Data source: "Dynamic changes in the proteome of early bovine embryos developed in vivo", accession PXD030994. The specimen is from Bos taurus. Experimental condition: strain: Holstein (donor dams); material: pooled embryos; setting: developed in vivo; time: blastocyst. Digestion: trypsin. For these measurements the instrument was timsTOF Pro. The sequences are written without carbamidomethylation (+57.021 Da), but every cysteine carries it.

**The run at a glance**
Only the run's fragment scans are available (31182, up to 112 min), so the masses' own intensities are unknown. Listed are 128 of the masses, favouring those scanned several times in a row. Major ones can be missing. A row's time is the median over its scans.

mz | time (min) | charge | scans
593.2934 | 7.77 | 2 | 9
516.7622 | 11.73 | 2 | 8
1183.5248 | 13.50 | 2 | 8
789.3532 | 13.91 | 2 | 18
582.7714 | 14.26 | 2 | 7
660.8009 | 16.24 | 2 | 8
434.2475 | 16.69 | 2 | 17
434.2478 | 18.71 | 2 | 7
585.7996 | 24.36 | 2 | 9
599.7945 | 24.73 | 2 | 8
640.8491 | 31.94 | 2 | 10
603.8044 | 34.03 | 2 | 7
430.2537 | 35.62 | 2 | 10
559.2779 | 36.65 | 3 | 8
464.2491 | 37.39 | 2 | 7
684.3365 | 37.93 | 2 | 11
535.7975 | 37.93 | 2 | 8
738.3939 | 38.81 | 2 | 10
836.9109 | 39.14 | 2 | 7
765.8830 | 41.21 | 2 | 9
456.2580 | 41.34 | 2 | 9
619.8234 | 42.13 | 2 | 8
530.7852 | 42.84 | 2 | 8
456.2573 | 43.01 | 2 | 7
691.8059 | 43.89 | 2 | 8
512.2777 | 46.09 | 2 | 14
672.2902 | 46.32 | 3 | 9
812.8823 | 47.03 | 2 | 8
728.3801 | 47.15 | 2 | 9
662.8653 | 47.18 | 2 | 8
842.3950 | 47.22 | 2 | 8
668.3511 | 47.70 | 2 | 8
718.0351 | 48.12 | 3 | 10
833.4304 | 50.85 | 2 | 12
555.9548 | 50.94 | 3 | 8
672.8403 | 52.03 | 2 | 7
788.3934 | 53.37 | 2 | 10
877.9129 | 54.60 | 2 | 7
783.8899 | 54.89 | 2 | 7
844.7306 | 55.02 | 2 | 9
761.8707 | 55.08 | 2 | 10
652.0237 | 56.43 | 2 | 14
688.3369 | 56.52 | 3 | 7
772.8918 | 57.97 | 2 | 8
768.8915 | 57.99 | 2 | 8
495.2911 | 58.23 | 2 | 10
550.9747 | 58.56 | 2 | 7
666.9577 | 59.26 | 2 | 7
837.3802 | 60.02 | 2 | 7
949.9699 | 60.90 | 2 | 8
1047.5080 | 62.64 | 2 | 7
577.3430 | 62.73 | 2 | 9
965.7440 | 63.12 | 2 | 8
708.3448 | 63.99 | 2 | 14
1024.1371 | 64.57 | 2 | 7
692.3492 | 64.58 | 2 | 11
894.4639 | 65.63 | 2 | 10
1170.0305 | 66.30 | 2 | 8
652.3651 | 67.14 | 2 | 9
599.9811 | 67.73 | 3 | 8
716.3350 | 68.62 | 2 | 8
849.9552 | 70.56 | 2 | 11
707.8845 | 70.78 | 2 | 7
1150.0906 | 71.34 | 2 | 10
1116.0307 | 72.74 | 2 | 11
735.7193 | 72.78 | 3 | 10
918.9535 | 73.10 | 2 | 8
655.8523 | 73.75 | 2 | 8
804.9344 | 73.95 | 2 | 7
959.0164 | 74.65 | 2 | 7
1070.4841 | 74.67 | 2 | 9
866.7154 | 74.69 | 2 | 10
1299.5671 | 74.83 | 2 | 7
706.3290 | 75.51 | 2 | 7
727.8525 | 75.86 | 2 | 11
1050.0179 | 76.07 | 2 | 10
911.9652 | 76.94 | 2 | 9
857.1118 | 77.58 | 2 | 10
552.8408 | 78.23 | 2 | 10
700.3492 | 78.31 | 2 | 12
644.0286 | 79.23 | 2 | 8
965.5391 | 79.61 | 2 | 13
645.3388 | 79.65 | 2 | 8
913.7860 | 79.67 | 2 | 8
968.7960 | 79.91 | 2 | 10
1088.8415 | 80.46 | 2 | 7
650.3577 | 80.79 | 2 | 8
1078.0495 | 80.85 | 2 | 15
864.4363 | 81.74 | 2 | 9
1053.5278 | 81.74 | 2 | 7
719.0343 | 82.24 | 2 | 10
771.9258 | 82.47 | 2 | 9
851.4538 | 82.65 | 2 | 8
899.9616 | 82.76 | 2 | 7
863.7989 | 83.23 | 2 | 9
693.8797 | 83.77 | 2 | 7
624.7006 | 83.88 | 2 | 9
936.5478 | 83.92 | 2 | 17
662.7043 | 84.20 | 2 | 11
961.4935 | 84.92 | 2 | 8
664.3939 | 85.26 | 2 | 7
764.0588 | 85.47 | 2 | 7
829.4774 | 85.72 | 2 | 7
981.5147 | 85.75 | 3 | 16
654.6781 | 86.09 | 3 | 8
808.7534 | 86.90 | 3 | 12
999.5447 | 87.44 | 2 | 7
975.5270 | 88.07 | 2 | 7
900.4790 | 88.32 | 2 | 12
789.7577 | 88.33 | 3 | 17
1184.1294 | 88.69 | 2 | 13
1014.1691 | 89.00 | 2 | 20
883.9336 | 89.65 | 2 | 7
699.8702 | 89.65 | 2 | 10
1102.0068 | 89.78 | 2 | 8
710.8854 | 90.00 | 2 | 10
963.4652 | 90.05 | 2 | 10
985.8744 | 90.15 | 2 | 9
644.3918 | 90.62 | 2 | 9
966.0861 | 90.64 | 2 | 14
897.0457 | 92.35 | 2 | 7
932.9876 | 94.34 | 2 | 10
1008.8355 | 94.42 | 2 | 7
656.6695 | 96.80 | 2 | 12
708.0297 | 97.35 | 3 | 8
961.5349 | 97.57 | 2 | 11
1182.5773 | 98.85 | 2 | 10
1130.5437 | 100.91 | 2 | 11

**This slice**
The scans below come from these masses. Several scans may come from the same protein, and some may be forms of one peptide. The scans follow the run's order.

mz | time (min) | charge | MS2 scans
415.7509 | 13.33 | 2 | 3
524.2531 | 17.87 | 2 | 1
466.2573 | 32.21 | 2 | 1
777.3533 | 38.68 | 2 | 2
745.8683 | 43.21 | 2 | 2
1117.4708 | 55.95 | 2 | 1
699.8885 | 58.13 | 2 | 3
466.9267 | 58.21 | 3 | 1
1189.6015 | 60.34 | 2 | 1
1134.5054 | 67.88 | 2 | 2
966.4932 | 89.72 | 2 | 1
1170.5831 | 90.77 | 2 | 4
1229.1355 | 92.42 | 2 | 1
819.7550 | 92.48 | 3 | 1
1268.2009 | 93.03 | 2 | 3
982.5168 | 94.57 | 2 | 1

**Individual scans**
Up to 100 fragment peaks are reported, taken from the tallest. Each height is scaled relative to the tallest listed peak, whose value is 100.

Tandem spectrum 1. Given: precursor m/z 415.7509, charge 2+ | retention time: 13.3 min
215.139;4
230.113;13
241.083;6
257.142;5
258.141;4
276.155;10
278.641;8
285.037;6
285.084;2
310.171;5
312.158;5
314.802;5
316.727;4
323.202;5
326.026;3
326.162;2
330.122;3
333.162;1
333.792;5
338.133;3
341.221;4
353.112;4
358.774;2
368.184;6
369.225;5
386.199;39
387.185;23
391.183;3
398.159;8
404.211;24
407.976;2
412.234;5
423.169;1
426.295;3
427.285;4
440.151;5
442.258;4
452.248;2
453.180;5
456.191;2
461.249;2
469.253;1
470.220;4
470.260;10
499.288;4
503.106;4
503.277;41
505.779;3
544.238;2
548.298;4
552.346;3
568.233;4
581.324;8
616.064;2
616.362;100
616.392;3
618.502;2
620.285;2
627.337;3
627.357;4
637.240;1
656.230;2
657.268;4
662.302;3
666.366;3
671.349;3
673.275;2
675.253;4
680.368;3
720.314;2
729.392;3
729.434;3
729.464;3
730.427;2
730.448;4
Candidate: TIIVQEK (prob. 0.99)
Protein: Low-density lipoprotein receptor-related protein 2 (LRP2, F1N6H1)
Annotated peaks: {"b2": 215.139, "y2-H2O": 258.141, "y2": 276.155, "y3-H2O": 386.199, "y3-NH3": 387.185, "y3": 404.211, "b4": 427.285, "int(IVQE)": 470.260, "y4": 503.277, "y5": 616.362, "b6-H2O": 666.366, "y6": 729.464}

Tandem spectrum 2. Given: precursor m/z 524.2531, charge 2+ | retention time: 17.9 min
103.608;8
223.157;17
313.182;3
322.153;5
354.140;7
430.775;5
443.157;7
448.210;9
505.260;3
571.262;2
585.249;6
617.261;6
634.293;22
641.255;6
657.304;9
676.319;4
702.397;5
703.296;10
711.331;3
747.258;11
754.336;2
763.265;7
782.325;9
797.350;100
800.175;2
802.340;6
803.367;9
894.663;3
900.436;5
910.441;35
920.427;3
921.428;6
Candidate: HIYWSDAR (prob. 0.99)
Protein: Low-density lipoprotein receptor-related protein 2 (LRP2, F1N6H1)
Annotated peaks: {"a2": 223.157, "y4": 448.210, "y5-NH3": 617.261, "y5": 634.293, "y6": 797.350, "b6": 802.340, "y7": 910.441}

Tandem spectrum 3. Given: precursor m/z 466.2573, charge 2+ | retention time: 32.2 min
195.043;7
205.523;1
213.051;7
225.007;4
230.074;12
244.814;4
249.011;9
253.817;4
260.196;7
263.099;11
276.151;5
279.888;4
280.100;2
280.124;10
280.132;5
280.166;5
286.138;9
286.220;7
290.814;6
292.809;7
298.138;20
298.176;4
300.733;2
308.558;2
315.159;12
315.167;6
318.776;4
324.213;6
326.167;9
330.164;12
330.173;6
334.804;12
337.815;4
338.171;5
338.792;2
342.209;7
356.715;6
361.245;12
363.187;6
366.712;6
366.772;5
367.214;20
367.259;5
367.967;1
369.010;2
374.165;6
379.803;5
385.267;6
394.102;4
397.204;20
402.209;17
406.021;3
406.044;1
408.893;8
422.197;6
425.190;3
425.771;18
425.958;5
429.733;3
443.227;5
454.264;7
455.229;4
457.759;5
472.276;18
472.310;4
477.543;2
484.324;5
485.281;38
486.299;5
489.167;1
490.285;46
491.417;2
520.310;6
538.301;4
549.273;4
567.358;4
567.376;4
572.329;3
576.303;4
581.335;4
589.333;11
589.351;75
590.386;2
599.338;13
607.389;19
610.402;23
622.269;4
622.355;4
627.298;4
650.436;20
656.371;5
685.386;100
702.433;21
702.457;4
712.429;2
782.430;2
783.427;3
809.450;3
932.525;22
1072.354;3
Candidate: DNIVETIK (prob. 0.99)
Protein: Low-density lipoprotein receptor-related protein 2 (LRP2, F1N6H1)
Annotated peaks: {"b2-NH3": 213.051, "b2": 230.074, "y2": 260.196, "a3": 315.167, "int(VET)": 330.164, "y3": 361.245, "y4-H2O": 472.276, "y4": 490.285, "y5-NH3": 572.329, "y5": 589.351, "y6": 702.433}

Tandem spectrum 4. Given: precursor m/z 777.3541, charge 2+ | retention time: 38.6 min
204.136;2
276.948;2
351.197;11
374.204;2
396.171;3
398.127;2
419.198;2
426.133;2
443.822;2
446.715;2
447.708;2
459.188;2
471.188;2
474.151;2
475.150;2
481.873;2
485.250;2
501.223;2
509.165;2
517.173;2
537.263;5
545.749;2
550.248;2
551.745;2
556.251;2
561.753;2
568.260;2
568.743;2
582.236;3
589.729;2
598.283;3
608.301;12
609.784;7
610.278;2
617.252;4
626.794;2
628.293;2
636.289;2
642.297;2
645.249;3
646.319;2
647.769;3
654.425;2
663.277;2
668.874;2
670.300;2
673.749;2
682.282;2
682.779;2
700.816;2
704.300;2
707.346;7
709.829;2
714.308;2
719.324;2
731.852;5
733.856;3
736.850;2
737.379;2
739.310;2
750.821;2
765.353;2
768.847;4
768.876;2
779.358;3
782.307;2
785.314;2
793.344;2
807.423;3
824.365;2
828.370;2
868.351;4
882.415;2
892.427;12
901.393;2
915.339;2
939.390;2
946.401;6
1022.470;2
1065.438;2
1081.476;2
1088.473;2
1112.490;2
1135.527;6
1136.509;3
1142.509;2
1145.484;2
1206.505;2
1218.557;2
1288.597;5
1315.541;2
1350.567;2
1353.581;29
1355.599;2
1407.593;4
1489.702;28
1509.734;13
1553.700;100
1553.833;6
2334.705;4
Candidate: SLAM(ox)NEHFAADFGK (prob. 0.99)
Protein: Low-density lipoprotein receptor-related protein 2 (LRP2, F1N6H1)
Annotated peaks: {"y2": 204.136, "y3": 351.197, "b4": 419.198, "y8²⁺": 446.715, "y5": 537.263, "y10²⁺": 568.260, "b6-CH4SO": 598.283, "y6": 608.301, "b6-NH3": 645.249, "b13²⁺": 704.300, "parent-NH3²⁺": 768.847, "b7-NH3": 782.307, "y8": 892.427, "b8": 946.401, "b10": 1088.473, "y10": 1135.527, "b12": 1350.567, "y12": 1353.581, "b13": 1407.593, "parent": 1553.700}

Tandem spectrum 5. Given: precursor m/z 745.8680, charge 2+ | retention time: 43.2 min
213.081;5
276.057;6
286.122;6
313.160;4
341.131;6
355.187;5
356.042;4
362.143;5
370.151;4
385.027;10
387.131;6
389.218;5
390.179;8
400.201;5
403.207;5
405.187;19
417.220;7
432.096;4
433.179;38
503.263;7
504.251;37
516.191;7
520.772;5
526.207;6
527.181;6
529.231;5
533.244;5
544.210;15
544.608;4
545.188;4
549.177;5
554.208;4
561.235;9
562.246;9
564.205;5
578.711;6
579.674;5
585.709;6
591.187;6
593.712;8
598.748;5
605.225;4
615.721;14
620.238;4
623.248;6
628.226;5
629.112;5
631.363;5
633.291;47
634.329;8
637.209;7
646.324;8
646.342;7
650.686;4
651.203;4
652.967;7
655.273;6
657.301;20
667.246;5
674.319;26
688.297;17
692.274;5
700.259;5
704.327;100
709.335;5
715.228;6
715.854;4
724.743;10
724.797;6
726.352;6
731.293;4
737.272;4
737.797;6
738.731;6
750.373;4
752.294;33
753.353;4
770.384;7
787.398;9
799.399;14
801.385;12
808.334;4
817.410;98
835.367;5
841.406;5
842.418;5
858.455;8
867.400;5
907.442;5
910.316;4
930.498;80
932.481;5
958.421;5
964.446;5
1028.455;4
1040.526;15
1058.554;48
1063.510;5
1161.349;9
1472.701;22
Candidate: GNNFQILAESQNR (prob. 0.99)
Protein: Low-density lipoprotein receptor-related protein 2 (LRP2, F1N6H1)
Annotated peaks: {"int(FQI)": 389.218, "y7-H2O²⁺": 400.201, "a4": 405.187, "y3": 417.220, "b4": 433.179, "y4": 504.251, "y9-H2O²⁺": 520.772, "a5": 533.244, "b5-NH3": 544.210, "b5": 561.235, "y5": 633.291, "a6": 646.324, "b6-NH3": 657.301, "b6": 674.319, "y6": 704.327, "b7-NH3": 770.384, "b7": 787.398, "y7-H2O": 799.399, "y7": 817.410, "b8-NH3": 841.406, "b8": 858.455, "y8": 930.498, "y9-H2O": 1040.526, "y9": 1058.554}

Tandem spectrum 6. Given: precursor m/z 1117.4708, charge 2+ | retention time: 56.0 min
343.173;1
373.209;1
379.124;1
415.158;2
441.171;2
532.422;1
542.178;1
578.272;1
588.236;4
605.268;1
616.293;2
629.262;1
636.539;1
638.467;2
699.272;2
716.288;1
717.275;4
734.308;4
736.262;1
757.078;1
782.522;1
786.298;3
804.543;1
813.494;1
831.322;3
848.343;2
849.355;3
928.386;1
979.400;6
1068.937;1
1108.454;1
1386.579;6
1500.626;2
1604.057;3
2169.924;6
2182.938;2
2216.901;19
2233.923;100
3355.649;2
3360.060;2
Candidate: QNTNFENPFYSEM(ox)ENEPK (prob. 0.90)
Protein: Low-density lipoprotein receptor-related protein 2 (LRP2, F1N6H1)
Annotated peaks: {"y3": 373.209, "b4-NH3": 441.171, "b5-NH3": 588.236, "b5": 605.268, "y5": 616.293, "b6-H2O": 716.288, "b6-NH3": 717.275, "b6": 734.308, "b7-NH3": 831.322, "b7": 848.343, "b8-NH3": 928.386, "y8": 979.400, "parent-H2O²⁺": 1108.454, "y11": 1386.579, "y12": 1500.626, "parent": 2233.923}

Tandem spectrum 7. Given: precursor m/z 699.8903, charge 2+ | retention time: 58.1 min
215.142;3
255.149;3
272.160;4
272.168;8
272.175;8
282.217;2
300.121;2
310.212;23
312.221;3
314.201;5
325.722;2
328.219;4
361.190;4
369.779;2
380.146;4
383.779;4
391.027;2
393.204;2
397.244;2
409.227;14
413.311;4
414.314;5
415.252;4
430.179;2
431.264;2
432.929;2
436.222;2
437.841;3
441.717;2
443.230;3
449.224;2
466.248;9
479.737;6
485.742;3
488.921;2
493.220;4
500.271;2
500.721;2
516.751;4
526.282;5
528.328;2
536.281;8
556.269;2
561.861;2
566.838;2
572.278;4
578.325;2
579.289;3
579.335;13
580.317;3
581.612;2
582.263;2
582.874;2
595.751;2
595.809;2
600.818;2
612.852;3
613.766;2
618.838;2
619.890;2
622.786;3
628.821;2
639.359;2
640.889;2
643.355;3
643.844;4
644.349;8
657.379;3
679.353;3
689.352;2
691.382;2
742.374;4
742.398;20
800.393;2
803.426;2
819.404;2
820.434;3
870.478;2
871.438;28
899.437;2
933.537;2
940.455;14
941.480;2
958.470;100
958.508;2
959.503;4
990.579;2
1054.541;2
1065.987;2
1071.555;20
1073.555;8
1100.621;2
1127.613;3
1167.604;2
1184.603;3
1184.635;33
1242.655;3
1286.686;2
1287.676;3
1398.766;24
Candidate: ITLISEYLGHPR (prob. 0.99)
Protein: Low-density lipoprotein receptor-related protein 2 (LRP2, F1N6H1)
Annotated peaks: {"b2": 215.142, "y2-NH3": 255.149, "y2": 272.175, "b3-H2O": 310.212, "b3": 328.219, "int(SEY)": 380.146, "y3": 409.227, "int(TLIS)": 415.252, "y7²⁺": 436.222, "y4-NH3": 449.224, "y4": 466.248, "y8²⁺": 479.737, "y9²⁺": 536.281, "y5": 579.335, "b6-H2O": 639.359, "y11²⁺": 643.355, "b6": 657.379, "parent-NH3²⁺": 691.382, "y6": 742.398, "b7": 820.434, "y7": 871.438, "b8": 933.537, "y8-H2O": 940.455, "y8": 958.470, "y9-NH3": 1054.541, "y9": 1071.555, "b10": 1127.613, "y10-NH3": 1167.604, "y10": 1184.635, "parent": 1398.766}

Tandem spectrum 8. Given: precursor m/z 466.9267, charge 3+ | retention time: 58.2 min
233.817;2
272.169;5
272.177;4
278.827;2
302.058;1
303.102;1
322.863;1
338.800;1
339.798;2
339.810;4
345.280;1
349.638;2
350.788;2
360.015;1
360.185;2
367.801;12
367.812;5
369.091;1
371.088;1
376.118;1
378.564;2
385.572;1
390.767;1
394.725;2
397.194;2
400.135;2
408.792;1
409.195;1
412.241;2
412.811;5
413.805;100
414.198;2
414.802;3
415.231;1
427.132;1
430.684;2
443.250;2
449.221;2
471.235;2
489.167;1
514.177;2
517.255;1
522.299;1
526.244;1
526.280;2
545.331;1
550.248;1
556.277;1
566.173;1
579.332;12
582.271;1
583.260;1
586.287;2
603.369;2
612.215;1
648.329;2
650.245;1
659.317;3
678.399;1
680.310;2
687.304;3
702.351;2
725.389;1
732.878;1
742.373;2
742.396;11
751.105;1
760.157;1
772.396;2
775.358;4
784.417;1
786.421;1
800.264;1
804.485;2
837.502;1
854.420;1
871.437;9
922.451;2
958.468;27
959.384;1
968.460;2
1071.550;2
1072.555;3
The same neutral mass as scan 7, in a different charge state and at about the same time. Shared peaks include that scan's y2, y5, y6, y7, y8 and y9.
Candidate: ITLISEYLGHPR (prob. 0.99)
Protein: Low-density lipoprotein receptor-related protein 2 (LRP2, F1N6H1)
Annotated peaks: {"y2": 272.169, "int(LISE)": 443.250, "y4-NH3": 449.221, "int(YLGH)": 471.235, "y5": 579.332, "y6": 742.396, "y7": 871.437, "y8": 958.468, "y9": 1071.550, "y9 13C": 1072.555}

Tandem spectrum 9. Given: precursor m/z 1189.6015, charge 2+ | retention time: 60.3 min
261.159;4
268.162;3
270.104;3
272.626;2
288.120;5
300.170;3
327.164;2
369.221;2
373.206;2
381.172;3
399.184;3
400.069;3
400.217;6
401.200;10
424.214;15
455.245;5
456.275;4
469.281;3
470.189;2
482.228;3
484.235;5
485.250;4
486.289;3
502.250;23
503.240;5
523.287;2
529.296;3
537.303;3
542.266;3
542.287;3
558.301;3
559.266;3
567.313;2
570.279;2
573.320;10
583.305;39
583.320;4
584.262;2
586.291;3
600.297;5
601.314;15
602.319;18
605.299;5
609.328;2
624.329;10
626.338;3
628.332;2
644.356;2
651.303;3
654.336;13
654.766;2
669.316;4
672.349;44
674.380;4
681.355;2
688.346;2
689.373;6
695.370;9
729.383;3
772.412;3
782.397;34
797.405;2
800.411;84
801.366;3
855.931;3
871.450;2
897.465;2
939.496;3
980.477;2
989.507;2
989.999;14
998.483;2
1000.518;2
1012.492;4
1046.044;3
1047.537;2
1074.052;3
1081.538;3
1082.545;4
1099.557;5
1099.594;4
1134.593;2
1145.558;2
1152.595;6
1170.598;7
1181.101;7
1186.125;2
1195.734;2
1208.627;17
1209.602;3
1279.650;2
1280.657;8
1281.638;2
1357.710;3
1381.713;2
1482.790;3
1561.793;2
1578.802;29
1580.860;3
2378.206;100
Candidate: DTAITVAQPTTAPVTESATVYNK (prob. 0.99)
Protein: Low-density lipoprotein receptor-related protein 2 (LRP2, F1N6H1)
Annotated peaks: {"y2": 261.159, "b3-H2O": 270.104, "b3": 288.120, "int(QPT)": 327.164, "a4": 373.206, "int(TVAQ)": 400.217, "b4": 401.200, "y3": 424.214, "b5-H2O": 484.235, "b5": 502.250, "y4": 523.287, "int(PTTAPV)": 567.313, "a6": 573.320, "b6-H2O": 583.305, "b6": 601.314, "y5": 624.329, "a7": 644.356, "b7-H2O": 654.336, "b7": 672.349, "y6": 695.370, "y7": 782.397, "b8": 800.411, "b9": 897.465, "y19²⁺": 989.507, "y9": 1012.492, "y20²⁺": 1046.044, "b11-H2O": 1081.538, "b11-NH3": 1082.545, "b11": 1099.557, "b12-H2O": 1152.595, "b12": 1170.598, "parent-NH3²⁺": 1181.101, "y11": 1208.627, "y12": 1279.650, "y15-NH3": 1561.793, "y15": 1578.802, "parent": 2378.206}

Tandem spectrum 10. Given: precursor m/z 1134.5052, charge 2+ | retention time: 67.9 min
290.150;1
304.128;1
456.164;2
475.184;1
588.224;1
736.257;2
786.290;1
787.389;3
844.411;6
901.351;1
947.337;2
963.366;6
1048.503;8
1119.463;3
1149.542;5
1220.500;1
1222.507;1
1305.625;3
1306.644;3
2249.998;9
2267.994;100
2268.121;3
Candidate: SGDDVNM(ox)DIGVTGFGPESAIDR (prob. 0.90)
Protein: Low-density lipoprotein receptor-related protein 2 (LRP2, F1N6H1)
Annotated peaks: {"y2": 290.150, "b5-H2O": 456.164, "b6": 588.224, "b8-CH4SO": 786.290, "y7": 787.389, "y8": 844.411, "b9": 963.366, "y10": 1048.503, "b11": 1119.463, "y11": 1149.542, "b12": 1220.500, "y13": 1305.625, "parent": 2267.994}

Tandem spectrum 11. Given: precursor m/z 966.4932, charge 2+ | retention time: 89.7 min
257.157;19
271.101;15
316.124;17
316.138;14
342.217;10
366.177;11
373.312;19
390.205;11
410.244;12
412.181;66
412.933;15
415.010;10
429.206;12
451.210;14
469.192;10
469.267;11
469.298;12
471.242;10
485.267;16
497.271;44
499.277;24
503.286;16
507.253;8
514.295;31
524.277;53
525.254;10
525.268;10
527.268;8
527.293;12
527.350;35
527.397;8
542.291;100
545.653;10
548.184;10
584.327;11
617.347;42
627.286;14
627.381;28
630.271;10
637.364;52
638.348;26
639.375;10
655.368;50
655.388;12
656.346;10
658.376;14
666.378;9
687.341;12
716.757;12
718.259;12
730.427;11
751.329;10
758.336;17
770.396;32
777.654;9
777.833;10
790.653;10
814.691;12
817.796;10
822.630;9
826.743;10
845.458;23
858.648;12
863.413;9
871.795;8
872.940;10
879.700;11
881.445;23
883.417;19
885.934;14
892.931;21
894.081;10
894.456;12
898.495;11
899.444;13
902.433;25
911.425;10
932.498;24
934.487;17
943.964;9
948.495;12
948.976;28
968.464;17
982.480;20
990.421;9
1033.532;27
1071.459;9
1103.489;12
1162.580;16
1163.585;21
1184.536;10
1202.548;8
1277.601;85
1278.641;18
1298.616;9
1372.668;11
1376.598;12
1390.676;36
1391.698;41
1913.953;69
Candidate: LGSGNLIDETSDIEDLLK (prob. 0.99)
Protein: BMS1 ribosome biogenesis factor (BMS1, E1BPP2)
Annotated peaks: {"int(GSGN)": 316.124, "b5-NH3": 412.181, "b5": 429.206, "int(LIDE)": 471.242, "a6": 514.295, "b6-H2O": 524.277, "b6-NH3": 525.268, "b6": 542.291, "y5": 617.347, "a7": 627.381, "b7-H2O": 637.364, "b7-NH3": 638.348, "b7": 655.368, "y12-NH3²⁺": 687.341, "y6": 730.427, "b8": 770.396, "y7": 845.458, "y16²⁺": 881.445, "b9": 899.444, "y8": 932.498, "b10-H2O": 982.480, "y9": 1033.532, "y10": 1162.580, "y10 13C": 1163.585, "b12-H2O": 1184.536, "b12": 1202.548, "y11": 1277.601, "b13-NH3": 1298.616, "y12-H2O": 1372.668, "y12": 1390.676}

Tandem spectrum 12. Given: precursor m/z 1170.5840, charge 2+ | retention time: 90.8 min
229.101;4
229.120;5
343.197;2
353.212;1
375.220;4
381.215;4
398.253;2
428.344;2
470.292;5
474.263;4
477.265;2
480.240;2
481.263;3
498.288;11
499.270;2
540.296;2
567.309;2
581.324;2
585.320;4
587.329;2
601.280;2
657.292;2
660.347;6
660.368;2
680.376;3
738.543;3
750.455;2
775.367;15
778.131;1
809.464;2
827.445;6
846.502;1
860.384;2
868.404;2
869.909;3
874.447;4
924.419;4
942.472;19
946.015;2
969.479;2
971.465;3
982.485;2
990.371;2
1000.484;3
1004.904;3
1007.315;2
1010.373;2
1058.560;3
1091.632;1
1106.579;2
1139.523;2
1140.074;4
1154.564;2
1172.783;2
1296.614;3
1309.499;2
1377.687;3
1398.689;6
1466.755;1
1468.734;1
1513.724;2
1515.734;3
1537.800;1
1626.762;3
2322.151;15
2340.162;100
Candidate: EVLGVSIEDPENLAVDWVNNK (prob. 0.99)
Protein: Low-density lipoprotein receptor-related protein 2 (LRP2, F1N6H1)
Annotated peaks: {"b2": 229.120, "b4-H2O": 381.215, "a5": 470.292, "y4": 474.263, "b5": 498.288, "b6-H2O": 567.309, "b6": 585.320, "y5": 660.347, "y6": 775.367, "b8": 827.445, "y15-NH3²⁺": 869.909, "y7": 874.447, "b9": 942.472, "y17²⁺": 971.465, "y9": 1058.560, "b13-H2O": 1377.687, "y12": 1398.689, "y13": 1513.724, "parent": 2340.162}

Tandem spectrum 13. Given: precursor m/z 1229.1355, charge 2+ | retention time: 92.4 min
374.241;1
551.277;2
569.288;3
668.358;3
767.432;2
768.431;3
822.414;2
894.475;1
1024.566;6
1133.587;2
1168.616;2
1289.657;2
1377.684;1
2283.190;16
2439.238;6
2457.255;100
Candidate: SSPPTVVVSGIGSPEGIAFDWINK (prob. 0.90)
Protein: Low-density lipoprotein receptor-related protein 2 (LRP2, F1N6H1)
Annotated peaks: {"y3": 374.241, "b6-H2O": 551.277, "b6": 569.288, "b7": 668.358, "b8": 767.432, "y6": 822.414, "b11": 1024.566, "y22-NH3²⁺": 1133.587, "b13": 1168.616, "y11": 1289.657, "y22": 2283.190, "parent": 2457.255}

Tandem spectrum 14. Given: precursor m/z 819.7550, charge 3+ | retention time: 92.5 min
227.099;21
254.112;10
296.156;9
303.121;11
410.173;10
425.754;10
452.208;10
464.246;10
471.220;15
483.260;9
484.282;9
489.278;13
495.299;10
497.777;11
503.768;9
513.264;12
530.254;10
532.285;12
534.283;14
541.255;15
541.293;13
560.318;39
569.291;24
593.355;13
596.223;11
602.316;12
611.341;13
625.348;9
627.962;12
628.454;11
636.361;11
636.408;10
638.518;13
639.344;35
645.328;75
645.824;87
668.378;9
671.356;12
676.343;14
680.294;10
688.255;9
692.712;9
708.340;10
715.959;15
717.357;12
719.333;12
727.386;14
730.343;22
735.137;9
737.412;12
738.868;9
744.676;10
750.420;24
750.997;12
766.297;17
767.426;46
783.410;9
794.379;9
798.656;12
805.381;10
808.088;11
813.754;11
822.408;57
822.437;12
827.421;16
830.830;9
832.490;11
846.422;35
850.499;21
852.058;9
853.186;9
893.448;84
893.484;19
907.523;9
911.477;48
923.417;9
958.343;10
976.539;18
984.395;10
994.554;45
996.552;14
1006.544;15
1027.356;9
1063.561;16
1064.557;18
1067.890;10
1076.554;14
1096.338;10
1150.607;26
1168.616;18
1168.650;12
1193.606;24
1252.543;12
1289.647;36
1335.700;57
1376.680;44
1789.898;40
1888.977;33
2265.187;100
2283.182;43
The same neutral mass as scan 13, in a different charge state and at about the same time. Recurring here: scan 13's b6, b8, b13, y6, y11 and y22.
Candidate: SSPPTVVVSGIGSPEGIAFDWINK (prob. 0.99)
Protein: Low-density lipoprotein receptor-related protein 2 (LRP2, F1N6H1)
Annotated peaks: {"b3-H2O": 254.112, "b5-H2O": 452.208, "y8²⁺": 503.768, "y9²⁺": 532.285, "a6": 541.293, "y4": 560.318, "b6": 569.291, "y11²⁺": 645.328, "y11²⁺ 13C": 645.824, "y13-H2O²⁺": 708.340, "y13²⁺": 717.357, "b8": 767.426, "y6-NH3": 805.381, "parent-H2O³⁺": 813.754, "y6": 822.408, "y7": 893.448, "b10": 911.477, "y8": 1006.544, "y9": 1063.561, "y9 13C": 1064.557, "b13-H2O": 1150.607, "b13": 1168.616, "y11": 1289.647, "y12": 1376.680, "y17": 1789.898, "y18": 1888.977, "y22-H2O": 2265.187, "y22": 2283.182}

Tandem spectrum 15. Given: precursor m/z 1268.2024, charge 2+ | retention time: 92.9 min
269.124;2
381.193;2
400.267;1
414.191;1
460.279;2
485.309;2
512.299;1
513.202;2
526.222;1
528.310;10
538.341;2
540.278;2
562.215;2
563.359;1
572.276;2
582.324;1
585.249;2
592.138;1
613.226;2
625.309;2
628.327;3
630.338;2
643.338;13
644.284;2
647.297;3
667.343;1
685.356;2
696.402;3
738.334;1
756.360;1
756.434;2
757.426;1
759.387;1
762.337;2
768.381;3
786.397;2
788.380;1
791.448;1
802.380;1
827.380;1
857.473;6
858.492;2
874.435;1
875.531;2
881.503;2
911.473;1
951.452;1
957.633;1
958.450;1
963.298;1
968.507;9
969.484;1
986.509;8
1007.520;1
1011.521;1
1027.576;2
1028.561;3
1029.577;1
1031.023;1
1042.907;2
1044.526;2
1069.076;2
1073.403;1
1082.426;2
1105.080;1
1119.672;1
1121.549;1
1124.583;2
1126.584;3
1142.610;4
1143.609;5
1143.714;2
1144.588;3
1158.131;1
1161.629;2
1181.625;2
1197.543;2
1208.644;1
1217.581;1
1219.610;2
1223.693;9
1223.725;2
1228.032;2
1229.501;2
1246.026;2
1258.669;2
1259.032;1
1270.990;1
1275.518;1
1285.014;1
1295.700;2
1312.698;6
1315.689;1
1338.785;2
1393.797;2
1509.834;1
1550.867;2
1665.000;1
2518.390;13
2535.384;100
Candidate: TLIANDGTSLGVGLPVGITIDPINGK (prob. 0.90)
Protein: Low-density lipoprotein receptor-related protein 2 (LRP2, F1N6H1)
Annotated peaks: {"y5": 528.310, "b6": 628.327, "y6": 643.338, "b7-H2O": 667.343, "b7": 685.356, "y7": 756.434, "b8-H2O": 768.381, "b8": 786.397, "y8": 857.473, "b10-H2O": 968.507, "b10-NH3": 969.484, "b10": 986.509, "y10": 1027.576, "y22²⁺": 1069.076, "b12-H2O": 1124.583, "b12": 1142.610, "b12 13C": 1143.609, "b13-H2O": 1181.625, "y12": 1223.693, "b14": 1312.698, "y14": 1393.797, "parent": 2535.384}

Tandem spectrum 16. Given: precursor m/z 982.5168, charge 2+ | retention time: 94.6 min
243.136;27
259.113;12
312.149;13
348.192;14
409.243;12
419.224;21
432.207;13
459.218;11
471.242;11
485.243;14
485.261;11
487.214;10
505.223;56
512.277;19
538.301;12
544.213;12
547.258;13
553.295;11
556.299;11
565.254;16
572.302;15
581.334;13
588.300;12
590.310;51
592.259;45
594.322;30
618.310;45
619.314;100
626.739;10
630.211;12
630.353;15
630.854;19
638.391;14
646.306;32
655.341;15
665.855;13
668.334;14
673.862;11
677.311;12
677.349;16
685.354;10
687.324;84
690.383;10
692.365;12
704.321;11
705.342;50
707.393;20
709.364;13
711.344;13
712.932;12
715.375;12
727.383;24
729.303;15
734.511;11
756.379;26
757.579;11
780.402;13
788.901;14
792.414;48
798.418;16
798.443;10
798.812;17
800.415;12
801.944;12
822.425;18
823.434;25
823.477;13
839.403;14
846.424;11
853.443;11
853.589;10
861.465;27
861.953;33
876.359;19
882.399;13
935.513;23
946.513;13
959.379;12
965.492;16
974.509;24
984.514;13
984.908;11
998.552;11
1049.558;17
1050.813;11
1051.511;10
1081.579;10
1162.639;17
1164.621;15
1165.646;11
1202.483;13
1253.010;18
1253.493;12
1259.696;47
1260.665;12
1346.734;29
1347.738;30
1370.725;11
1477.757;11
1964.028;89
Candidate: LEFDISPLNLDIGQVYK (prob. 0.99)
Protein: L-aminoadipate-semialdehyde dehydrogenase-phosphopantetheinyl transferase (AASDHPPT, F1MS62)
Annotated peaks: {"b2": 243.136, "y3": 409.243, "b4-H2O": 487.214, "b4": 505.223, "int(PLNLD)": 553.295, "y5": 594.322, "b5": 618.310, "y11²⁺": 630.353, "y11²⁺ 13C": 630.854, "y12²⁺": 673.862, "a6": 677.349, "b6-H2O": 687.324, "y6-NH3": 690.383, "b6": 705.342, "y7": 822.425, "y15²⁺": 861.465, "y8": 935.513, "y9": 1049.558, "y10": 1162.639, "y11": 1259.696, "y12": 1346.734, "y12 13C": 1347.738, "b12": 1370.725, "parent": 1964.028}

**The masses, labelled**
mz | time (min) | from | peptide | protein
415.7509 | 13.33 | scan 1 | TIIVQEK | LRP2
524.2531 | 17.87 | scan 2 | HIYWSDAR | LRP2
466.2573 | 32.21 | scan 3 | DNIVETIK | LRP2
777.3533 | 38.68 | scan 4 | SLAM(ox)NEHFAADFGK | LRP2
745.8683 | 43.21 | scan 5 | GNNFQILAESQNR | LRP2
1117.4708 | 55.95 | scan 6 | QNTNFENPFYSEM(ox)ENEPK | LRP2
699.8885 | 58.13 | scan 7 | ITLISEYLGHPR | LRP2
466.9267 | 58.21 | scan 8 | ITLISEYLGHPR | LRP2
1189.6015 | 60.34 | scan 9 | DTAITVAQPTTAPVTESATVYNK | LRP2
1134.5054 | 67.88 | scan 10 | SGDDVNM(ox)DIGVTGFGPESAIDR | LRP2
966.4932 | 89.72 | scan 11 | LGSGNLIDETSDIEDLLK | BMS1
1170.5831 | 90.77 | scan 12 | EVLGVSIEDPENLAVDWVNNK | LRP2
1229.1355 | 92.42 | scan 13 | SSPPTVVVSGIGSPEGIAFDWINK | LRP2
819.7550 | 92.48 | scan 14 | SSPPTVVVSGIGSPEGIAFDWINK | LRP2
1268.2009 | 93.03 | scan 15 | TLIANDGTSLGVGLPVGITIDPINGK | LRP2
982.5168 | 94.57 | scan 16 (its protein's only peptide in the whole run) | LEFDISPLNLDIGQVYK | AASDHPPT (rests on one peptide)

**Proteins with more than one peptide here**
- Scans 1, 2, 3, 4, 5, 6, 7, 8, 9, 10, 12, 13, 14 and 15: 12 peptides of Low-density lipoprotein receptor-related protein 2 (LRP2, F1N6H1). These scans cover residues 412-424, 461-481, 503-514, 1590-1596, 1856-1881, 2451-2474, 4152-4159, 4248-4255, 4476-4511, 4525-4547 and 4585-4602 of its 4649 residues.